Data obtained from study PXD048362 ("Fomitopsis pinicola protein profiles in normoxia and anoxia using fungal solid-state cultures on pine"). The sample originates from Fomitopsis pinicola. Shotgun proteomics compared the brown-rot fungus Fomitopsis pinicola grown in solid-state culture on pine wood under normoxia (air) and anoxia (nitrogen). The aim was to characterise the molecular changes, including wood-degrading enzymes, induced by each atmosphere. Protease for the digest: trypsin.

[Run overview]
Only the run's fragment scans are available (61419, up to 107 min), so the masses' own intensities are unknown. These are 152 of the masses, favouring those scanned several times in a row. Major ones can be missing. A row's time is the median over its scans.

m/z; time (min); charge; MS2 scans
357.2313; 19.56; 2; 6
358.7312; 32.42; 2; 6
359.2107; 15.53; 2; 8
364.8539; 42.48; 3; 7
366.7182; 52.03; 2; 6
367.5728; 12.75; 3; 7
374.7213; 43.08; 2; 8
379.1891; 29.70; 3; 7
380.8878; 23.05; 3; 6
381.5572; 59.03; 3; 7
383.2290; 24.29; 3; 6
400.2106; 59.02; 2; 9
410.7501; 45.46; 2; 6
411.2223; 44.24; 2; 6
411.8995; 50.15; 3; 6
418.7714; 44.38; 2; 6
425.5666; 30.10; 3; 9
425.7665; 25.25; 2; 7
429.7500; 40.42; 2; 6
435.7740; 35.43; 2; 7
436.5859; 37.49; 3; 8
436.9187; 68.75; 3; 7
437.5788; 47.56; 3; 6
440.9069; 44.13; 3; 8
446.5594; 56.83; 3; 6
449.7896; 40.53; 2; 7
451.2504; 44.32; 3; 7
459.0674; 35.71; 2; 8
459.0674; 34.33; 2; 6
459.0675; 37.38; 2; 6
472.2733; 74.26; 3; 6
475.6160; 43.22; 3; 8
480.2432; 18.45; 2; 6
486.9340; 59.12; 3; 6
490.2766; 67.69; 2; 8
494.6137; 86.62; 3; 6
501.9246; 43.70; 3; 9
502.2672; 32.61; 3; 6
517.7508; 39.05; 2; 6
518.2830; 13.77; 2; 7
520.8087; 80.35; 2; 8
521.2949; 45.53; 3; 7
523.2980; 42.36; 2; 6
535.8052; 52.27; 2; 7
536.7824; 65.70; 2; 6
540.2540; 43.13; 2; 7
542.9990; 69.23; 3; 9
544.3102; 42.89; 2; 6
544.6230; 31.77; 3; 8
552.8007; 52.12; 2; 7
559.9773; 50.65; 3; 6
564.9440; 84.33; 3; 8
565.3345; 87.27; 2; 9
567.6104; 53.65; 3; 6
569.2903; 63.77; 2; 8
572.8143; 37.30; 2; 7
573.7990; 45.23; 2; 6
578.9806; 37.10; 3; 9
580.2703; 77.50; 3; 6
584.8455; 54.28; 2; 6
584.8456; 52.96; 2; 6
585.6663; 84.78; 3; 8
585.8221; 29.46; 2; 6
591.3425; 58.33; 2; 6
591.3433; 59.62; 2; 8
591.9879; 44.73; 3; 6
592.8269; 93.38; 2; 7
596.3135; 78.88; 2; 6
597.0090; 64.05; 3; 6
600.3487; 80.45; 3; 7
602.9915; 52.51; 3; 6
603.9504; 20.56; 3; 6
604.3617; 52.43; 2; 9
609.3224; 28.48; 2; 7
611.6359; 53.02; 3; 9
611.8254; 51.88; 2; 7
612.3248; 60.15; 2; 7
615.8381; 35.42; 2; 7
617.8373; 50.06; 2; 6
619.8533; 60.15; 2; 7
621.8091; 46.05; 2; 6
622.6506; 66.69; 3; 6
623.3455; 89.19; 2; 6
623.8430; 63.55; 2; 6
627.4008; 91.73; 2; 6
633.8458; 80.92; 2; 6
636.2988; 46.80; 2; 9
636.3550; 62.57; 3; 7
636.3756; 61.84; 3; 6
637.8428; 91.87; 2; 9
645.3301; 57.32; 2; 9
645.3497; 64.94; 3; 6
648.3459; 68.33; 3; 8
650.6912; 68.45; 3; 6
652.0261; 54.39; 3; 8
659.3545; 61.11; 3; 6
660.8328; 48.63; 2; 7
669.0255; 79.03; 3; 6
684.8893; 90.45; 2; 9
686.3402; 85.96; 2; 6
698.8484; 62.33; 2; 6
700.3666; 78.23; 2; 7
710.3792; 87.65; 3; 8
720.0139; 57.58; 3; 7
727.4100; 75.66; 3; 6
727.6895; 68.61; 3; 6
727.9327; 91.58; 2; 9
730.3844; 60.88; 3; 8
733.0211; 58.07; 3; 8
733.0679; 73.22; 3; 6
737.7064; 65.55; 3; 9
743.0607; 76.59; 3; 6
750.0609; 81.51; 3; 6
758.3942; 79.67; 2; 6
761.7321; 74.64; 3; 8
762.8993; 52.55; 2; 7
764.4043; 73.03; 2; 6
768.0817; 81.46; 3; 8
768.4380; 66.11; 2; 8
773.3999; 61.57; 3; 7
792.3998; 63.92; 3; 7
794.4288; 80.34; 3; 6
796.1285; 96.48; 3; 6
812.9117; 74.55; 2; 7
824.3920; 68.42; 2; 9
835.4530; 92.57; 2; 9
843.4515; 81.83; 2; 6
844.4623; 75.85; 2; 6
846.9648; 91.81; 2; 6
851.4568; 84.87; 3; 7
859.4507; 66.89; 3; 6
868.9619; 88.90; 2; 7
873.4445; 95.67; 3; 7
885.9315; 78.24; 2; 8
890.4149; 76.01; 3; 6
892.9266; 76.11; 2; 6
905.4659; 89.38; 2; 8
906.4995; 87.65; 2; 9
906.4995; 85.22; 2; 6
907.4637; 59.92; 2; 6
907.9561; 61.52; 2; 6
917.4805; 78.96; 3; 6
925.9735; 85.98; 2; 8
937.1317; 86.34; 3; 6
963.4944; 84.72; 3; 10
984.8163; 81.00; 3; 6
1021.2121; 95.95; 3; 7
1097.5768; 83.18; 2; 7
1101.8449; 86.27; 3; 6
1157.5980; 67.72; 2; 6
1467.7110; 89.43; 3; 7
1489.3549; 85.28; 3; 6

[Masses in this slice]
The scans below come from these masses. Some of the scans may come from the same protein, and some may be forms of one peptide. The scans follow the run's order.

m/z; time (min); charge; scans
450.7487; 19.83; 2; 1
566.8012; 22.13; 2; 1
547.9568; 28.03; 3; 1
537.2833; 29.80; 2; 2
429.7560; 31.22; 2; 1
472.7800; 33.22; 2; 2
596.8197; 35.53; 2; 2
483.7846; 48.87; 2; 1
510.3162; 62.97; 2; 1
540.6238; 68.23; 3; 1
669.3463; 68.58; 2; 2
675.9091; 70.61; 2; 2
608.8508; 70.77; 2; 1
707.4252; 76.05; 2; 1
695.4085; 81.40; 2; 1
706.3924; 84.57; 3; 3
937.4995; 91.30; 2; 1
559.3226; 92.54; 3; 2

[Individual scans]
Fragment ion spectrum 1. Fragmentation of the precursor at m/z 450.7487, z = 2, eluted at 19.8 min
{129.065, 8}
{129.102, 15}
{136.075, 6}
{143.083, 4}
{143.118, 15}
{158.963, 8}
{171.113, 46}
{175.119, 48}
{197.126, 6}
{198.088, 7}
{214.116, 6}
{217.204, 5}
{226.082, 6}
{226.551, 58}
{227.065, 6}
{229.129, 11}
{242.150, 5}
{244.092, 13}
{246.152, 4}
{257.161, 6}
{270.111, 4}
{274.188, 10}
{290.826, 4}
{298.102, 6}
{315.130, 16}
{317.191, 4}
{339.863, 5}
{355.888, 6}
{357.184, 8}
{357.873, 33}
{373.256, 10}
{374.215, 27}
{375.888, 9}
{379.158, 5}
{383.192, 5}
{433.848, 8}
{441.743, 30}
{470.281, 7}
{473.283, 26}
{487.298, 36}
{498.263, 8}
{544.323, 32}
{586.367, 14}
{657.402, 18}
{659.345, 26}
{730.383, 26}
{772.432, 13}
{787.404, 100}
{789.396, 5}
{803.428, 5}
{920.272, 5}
Ion assignments: 175.12: y1+; 274.19: y2+; 373.26: y3+; 487.30: y4+; 586.37: y5+; 657.40: y6+; 772.43: y7+; 244.09: b2+; 315.13: b3+; 257.16: y2-NH3+; 226.08: b2-H2O+; 227.07: b2-NH3+; 298.10: b3-NH3+; 441.74: prec-H2O++
Potential peptides: {"QDAVNVVR": "99%"}
Source protein: TOG domain-containing protein (FOMPIDRAFT_128315, S8DZQ3, Fomitopsis schrenkii)

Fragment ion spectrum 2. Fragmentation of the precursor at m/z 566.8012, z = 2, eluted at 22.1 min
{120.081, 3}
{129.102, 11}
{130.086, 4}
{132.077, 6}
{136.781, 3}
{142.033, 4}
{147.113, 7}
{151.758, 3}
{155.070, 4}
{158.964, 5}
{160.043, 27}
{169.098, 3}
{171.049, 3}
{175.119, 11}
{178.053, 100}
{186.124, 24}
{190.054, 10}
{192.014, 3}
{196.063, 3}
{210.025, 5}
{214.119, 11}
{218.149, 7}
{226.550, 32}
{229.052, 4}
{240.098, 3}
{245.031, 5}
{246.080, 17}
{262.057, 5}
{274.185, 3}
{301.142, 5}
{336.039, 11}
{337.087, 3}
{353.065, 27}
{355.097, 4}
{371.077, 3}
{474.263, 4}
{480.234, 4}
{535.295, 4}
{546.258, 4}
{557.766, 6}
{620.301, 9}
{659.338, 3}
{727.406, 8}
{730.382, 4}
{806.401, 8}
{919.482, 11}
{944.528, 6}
Ion assignments: 147.11: y1+; 620.30: y6+; 806.40: y8+; 919.48: y9+; 214.12: b2+; 129.10: y1-H2O+; 130.09: y1-NH3+; 546.26: y5-NH3+; 186.12: a2+
Potential peptides: {"NVLSVGNSQSK": "90%"}
Source protein: TOG domain-containing protein (FOMPIDRAFT_128315, S8DZQ3, Fomitopsis schrenkii)

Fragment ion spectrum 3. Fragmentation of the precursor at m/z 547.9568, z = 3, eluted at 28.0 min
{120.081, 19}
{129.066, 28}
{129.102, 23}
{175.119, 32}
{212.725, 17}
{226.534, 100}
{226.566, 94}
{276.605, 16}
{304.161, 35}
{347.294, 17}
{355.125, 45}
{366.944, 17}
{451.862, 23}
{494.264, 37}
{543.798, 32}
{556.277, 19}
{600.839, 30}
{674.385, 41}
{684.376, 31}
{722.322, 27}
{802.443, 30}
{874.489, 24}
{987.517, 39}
Ion assignments: 175.12: y1+; 304.16: y2+; 674.39: y5+; 802.44: y6+; 987.52: y8+; 494.26: y8++; 543.80: y9++; 556.28: b5+; 355.13: b3-NH3+
Potential peptides: {"QDQALVNAQLEKER": "90%"}
Source protein: TOG domain-containing protein (FOMPIDRAFT_128315, S8DZQ3, Fomitopsis schrenkii)

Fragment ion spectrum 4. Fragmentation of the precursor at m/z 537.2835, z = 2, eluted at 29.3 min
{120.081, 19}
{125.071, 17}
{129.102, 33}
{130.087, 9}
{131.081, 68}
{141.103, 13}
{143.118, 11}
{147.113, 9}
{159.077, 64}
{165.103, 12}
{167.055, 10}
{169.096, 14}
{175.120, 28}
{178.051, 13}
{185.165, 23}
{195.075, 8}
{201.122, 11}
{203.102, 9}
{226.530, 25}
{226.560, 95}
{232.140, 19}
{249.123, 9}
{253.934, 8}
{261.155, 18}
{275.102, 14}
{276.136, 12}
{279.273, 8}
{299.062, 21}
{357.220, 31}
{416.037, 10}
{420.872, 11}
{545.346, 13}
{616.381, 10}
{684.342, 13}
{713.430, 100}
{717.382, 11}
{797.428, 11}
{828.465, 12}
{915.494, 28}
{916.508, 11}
Ion assignments: 175.12: y1+; 545.35: y5+; 616.38: y6+; 713.43: y7+; 357.22: y7++; 828.47: y8+; 915.49: y9+; 159.08: b2+; 131.08: a2+; 141.10: int. PA-CO; 169.10: int. PA
Potential peptides: {"SASDPASLAVR": "99%"}
Source protein: TOG domain-containing protein (FOMPIDRAFT_128315, S8DZQ3, Fomitopsis schrenkii)

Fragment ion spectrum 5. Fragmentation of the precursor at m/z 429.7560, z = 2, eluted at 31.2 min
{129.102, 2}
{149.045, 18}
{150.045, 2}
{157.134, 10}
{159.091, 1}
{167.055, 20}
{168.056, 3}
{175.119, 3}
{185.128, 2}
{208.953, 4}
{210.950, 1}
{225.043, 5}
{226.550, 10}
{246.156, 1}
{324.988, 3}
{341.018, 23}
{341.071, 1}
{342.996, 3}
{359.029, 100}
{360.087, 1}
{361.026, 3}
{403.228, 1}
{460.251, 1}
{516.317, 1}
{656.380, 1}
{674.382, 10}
Ion assignments: 175.12: y1+; 403.23: y3+; 516.32: y4+; 674.38: y6+; 185.13: b2+; 656.38: y6-H2O+; 157.13: a2+
Potential peptides: {"ALGTLVER": "90%"}
Source protein: TOG domain-containing protein (FOMPIDRAFT_128315, S8DZQ3, Fomitopsis schrenkii)

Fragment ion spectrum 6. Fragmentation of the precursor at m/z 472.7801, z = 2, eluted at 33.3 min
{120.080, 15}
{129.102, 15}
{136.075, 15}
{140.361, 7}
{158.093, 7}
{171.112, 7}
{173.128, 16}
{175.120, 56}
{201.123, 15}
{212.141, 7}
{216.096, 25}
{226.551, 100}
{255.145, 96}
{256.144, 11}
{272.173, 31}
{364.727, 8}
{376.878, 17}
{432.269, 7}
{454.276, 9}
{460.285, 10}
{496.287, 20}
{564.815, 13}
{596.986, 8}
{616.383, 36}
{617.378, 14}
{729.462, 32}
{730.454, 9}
Ion assignments: 175.12: y1+; 460.29: y4+; 616.38: y6+; 729.46: y7+; 216.10: b2+; 158.09: y1-NH3+
Potential peptides: {"SQIGVATLR": "98%"}
Source protein: TOG domain-containing protein (FOMPIDRAFT_128315, S8DZQ3, Fomitopsis schrenkii)

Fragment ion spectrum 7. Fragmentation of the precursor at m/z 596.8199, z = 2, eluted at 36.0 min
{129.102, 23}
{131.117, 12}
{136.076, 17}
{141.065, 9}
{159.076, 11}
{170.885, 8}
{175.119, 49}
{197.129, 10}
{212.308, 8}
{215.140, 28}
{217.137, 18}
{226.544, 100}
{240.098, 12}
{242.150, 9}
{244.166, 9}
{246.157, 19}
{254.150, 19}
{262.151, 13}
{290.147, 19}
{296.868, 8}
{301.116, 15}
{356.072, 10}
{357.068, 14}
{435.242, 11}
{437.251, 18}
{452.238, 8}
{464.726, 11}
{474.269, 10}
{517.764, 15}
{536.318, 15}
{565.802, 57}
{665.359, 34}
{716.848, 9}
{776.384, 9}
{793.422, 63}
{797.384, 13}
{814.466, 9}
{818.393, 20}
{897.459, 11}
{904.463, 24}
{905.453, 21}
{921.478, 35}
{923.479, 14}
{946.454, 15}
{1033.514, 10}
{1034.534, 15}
Ion assignments: 175.12: y1+; 437.25: y3+; 536.32: y4+; 665.36: y5+; 793.42: y6+; 921.48: y7+; 159.08: b2+; 452.24: y7-H2O++; 141.07: b2-H2O+; 254.15: b3-H2O+; 244.17: a3+; 136.08: Y immonium
Potential peptides: {"GTLQQEVYVR": "99%"}
Source protein: TOG domain-containing protein (FOMPIDRAFT_128315, S8DZQ3, Fomitopsis schrenkii)

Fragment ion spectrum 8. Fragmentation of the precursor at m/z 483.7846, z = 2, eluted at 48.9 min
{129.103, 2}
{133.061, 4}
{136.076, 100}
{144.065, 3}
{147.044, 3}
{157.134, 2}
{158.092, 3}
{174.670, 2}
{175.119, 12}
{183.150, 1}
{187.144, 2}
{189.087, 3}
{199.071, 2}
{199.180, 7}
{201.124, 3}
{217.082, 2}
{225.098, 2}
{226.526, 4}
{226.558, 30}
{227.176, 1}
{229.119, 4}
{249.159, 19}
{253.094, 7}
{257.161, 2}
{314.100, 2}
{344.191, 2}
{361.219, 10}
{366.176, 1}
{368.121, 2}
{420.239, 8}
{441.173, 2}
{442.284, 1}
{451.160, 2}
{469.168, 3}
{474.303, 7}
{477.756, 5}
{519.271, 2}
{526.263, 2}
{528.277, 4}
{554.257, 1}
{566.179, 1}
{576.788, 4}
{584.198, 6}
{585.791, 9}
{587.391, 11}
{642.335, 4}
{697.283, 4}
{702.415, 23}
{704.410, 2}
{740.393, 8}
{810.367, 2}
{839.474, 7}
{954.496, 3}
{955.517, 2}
Ion assignments: 175.12: y1+; 526.26: y4+; 740.39: y6+; 227.18: b2+; 158.09: y1-NH3+; 199.18: a2+; 136.08: Y immonium
Potential peptides: {"LLTLTYSR": "75%"}
Source protein: TOG domain-containing protein (FOMPIDRAFT_128315, S8DZQ3, Fomitopsis schrenkii), if the peptide is right

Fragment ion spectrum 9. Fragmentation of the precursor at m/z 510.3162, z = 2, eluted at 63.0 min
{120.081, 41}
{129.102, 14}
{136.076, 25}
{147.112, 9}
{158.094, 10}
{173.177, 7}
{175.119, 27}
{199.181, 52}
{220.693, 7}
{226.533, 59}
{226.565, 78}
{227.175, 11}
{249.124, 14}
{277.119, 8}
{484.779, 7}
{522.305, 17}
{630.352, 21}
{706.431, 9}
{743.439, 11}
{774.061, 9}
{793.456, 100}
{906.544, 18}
Ion assignments: 175.12: y1+; 522.31: y4+; 706.43: y6+; 793.46: y7+; 906.54: y8+; 227.18: b2+; 158.09: y1-NH3+; 199.18: a2+; 136.08: Y immonium
Potential peptides: {"ILSALYLAR": "99%"}
Source protein: TOG domain-containing protein (FOMPIDRAFT_128315, S8DZQ3, Fomitopsis schrenkii)

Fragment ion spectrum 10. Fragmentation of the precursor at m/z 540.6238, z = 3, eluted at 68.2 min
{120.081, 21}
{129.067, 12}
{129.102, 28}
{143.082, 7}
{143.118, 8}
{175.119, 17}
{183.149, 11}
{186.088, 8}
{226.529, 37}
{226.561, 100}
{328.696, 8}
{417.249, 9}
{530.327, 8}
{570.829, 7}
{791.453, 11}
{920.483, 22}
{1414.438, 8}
Ion assignments: 175.12: y1+; 417.25: y3+; 530.33: y4+; 791.45: y6+; 920.48: y7+; 129.07: b2+; 186.09: b3+; 120.08: F immonium
Potential peptides: {"GAGIAAMKEFNILER": "99%"}
Source protein: TOG domain-containing protein (FOMPIDRAFT_128315, S8DZQ3, Fomitopsis schrenkii)

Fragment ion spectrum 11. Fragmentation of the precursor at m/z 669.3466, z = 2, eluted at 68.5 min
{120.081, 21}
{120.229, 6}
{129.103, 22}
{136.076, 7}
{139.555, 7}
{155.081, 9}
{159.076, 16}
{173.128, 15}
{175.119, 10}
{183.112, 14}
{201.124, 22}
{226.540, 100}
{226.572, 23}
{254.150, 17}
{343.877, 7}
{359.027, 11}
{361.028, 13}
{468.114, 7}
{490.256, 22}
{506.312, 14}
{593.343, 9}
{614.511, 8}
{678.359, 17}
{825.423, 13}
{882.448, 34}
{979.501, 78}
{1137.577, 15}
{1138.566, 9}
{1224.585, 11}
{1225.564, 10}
Ion assignments: 175.12: y1+; 506.31: y4+; 678.36: y6+; 825.42: y7+; 882.45: y8+; 979.50: y9+; 490.26: y9++; 1137.58: y11+; 1224.59: y12+; 201.12: b2+; 183.11: b2-H2O+; 254.15: b3-H2O+; 173.13: a2+; 155.08: int. PG; 159.08: int. SA; 120.08: F immonium
Potential peptides: {"ISASPGFGDFIAR": "99%"}
Source protein: TOG domain-containing protein (FOMPIDRAFT_128315, S8DZQ3, Fomitopsis schrenkii)

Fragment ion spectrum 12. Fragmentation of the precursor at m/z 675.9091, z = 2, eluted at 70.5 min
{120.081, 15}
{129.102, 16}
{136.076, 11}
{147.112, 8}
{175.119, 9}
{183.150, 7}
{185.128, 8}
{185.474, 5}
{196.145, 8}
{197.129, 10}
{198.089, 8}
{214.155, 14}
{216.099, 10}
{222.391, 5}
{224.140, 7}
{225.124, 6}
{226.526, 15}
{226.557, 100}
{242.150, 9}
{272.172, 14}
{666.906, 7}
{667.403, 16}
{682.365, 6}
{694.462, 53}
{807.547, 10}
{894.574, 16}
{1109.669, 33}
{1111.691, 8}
Ion assignments: 175.12: y1+; 272.17: y2+; 694.46: y6+; 807.55: y7+; 894.57: y8+; 1109.67: y10+; 242.15: b2+; 224.14: b2-H2O+; 225.12: b2-NH3+; 214.16: a2+; 666.91: prec-H2O++; 667.40: prec-NH3++; 198.09: int. SQ-H2O; 216.10: int. SQ
Potential peptides: {"QLSQSLPIVIPR": "99%"}
Source protein: TOG domain-containing protein (FOMPIDRAFT_128315, S8DZQ3, Fomitopsis schrenkii)

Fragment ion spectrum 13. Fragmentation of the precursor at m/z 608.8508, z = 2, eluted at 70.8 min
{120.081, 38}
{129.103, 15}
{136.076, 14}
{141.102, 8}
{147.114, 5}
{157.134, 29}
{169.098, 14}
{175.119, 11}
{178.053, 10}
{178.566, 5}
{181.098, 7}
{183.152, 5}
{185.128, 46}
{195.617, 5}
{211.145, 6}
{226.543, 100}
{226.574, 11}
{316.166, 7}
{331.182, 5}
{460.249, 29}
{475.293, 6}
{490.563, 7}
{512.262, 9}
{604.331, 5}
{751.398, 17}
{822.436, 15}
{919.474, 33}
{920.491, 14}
Ion assignments: 147.11: y1+; 475.29: y4+; 604.33: y5+; 751.40: y6+; 822.44: y7+; 460.25: y8++; 185.13: b2+; 129.10: y1-H2O+; 157.13: a2+; 141.10: int. PA-CO; 169.10: int. PA; 211.15: int. LP; 316.17: int. PAF; 120.08: F immonium
Potential peptides: {"ALLPAFETNLK": "99%"}
Source protein: TOG domain-containing protein (FOMPIDRAFT_128315, S8DZQ3, Fomitopsis schrenkii)

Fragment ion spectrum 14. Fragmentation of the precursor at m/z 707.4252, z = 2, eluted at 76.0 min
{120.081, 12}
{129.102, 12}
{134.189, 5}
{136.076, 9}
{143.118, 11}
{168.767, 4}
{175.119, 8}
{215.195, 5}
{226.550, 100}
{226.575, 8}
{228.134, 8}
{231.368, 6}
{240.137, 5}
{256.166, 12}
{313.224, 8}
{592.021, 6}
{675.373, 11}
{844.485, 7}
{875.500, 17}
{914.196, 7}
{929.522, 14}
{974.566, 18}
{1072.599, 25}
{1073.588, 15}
Ion assignments: 175.12: y1+; 675.37: y7+; 875.50: y9+; 974.57: y10+; 256.17: b3+
Potential peptides: {"ALAALVTVAGTAISR": "90%"}
Source protein: TOG domain-containing protein (FOMPIDRAFT_128315, S8DZQ3, Fomitopsis schrenkii)

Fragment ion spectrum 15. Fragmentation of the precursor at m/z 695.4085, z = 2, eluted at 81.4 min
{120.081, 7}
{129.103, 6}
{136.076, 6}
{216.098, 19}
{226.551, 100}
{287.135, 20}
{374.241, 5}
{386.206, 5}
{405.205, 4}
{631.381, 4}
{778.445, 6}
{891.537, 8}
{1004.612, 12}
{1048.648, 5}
Ion assignments: 374.24: y3+; 631.38: y6+; 778.45: y7+; 891.54: y8+; 1004.61: y9+; 216.10: b2+; 287.14: b3+; 386.21: b4+; 129.10: y1-H2O+; 120.08: F immonium
Potential peptides: {"TNAVLLFGSIVQK": "99%"}
Source protein: TOG domain-containing protein (FOMPIDRAFT_128315, S8DZQ3, Fomitopsis schrenkii)

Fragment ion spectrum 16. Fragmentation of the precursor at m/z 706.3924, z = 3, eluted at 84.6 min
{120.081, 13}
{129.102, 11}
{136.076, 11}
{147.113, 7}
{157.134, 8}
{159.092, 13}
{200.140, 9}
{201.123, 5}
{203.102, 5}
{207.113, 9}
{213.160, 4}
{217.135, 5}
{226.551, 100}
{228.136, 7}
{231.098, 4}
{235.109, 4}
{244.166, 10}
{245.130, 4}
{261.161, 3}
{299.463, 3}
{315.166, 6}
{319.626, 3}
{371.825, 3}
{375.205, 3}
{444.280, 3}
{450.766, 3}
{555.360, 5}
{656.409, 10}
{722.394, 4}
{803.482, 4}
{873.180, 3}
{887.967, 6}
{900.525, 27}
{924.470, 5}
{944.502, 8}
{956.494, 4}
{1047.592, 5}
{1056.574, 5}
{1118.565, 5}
Ion assignments: 555.36: y5+; 656.41: y6+; 803.48: y7+; 900.53: y8+; 450.77: y8++; 231.10: b2+; 1118.57: b10+; 203.10: a2+; 120.08: F immonium
Potential peptides: {"TEESSIKPFVVPFTGPLIR": "90%"}
Source protein: TOG domain-containing protein (FOMPIDRAFT_128315, S8DZQ3, Fomitopsis schrenkii)

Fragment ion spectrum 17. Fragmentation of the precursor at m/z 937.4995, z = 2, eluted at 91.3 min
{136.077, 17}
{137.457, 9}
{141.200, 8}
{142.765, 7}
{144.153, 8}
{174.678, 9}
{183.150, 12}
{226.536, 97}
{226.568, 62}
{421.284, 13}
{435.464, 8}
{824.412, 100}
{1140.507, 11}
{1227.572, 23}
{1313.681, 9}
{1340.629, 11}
Ion assignments: 1140.51: y10+; 1227.57: y11+; 1340.63: y12+; 824.41: y15++; 421.28: b4+; 136.08: Y immonium
Potential peptides: {"IIPPILSGLSDSEDYVR": "90%"}
Source protein: TOG domain-containing protein (FOMPIDRAFT_128315, S8DZQ3, Fomitopsis schrenkii)

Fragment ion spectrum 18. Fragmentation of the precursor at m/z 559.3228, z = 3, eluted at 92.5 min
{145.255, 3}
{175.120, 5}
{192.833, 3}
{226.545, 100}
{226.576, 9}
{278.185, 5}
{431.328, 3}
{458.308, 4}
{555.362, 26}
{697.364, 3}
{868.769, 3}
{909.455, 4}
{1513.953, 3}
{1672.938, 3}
Ion assignments: 175.12: y1+; 458.31: y4+; 555.36: y5+; 278.19: y5++; 697.36: b6+; 909.46: b8+
Potential peptides: {"LGEIHFPDLVPGLLR": "90%"}
Source protein: TOG domain-containing protein (FOMPIDRAFT_128315, S8DZQ3, Fomitopsis schrenkii)

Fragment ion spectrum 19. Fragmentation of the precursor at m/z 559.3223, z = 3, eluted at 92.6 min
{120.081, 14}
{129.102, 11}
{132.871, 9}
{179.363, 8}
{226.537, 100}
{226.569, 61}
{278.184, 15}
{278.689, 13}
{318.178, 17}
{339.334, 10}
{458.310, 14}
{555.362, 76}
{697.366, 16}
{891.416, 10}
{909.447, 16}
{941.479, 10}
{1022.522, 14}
The same precursor as scan 18 and at about the same time. Recurring here: scan 18's b6+, b8+, y4+, y5+ and y5++.
Ion assignments: 458.31: y4+; 555.36: y5+; 278.18: y5++; 697.37: b6+; 909.45: b8+; 1022.52: b9+; 120.08: F immonium
Potential peptides: {"LGEIHFPDLVPGLLR": "90%"}
Source protein: TOG domain-containing protein (FOMPIDRAFT_128315, S8DZQ3, Fomitopsis schrenkii)

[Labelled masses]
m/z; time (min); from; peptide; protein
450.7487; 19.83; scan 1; QDAVNVVR; TOG domain-containing protein (S8DZQ3)
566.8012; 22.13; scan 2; NVLSVGNSQSK; TOG domain-containing protein (S8DZQ3)
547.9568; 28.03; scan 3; QDQALVNAQLEKER; TOG domain-containing protein (S8DZQ3)
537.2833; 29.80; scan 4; SASDPASLAVR; TOG domain-containing protein (S8DZQ3)
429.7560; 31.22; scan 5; ALGTLVER; TOG domain-containing protein (S8DZQ3)
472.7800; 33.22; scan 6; SQIGVATLR; TOG domain-containing protein (S8DZQ3)
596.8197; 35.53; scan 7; GTLQQEVYVR; TOG domain-containing protein (S8DZQ3)
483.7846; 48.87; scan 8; LLTLTYSR (uncertain); TOG domain-containing protein (S8DZQ3), if the peptide is right
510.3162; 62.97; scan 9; ILSALYLAR; TOG domain-containing protein (S8DZQ3)
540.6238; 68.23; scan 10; GAGIAAMKEFNILER; TOG domain-containing protein (S8DZQ3)
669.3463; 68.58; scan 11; ISASPGFGDFIAR; TOG domain-containing protein (S8DZQ3)
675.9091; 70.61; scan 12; QLSQSLPIVIPR; TOG domain-containing protein (S8DZQ3)
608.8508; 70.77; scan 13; ALLPAFETNLK; TOG domain-containing protein (S8DZQ3)
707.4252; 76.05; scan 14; ALAALVTVAGTAISR; TOG domain-containing protein (S8DZQ3)
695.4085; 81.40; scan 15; TNAVLLFGSIVQK; TOG domain-containing protein (S8DZQ3)
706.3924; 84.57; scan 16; TEESSIKPFVVPFTGPLIR; TOG domain-containing protein (S8DZQ3)
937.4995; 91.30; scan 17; IIPPILSGLSDSEDYVR; TOG domain-containing protein (S8DZQ3)
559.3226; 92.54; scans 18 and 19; LGEIHFPDLVPGLLR; TOG domain-containing protein (S8DZQ3)

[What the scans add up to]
- Scans 1, 2, 3, 4, 5, 6, 7, 9, 10, 11, 12, 13, 14, 15, 16, 17, 18 and 19: 17 peptides of TOG domain-containing protein (FOMPIDRAFT_128315, S8DZQ3, Fomitopsis schrenkii). These scans cover residues 380-392, 528-538, 565-577, 777-787, 893-906, 984-992, 1129-1138, 1441-1455, 1565-1576, 1713-1735, 1809-1825, 1917-1933, 2129-2143, 2330-2348 and 2393-2403 of its 2588 residues. Scan 8 may belong here too.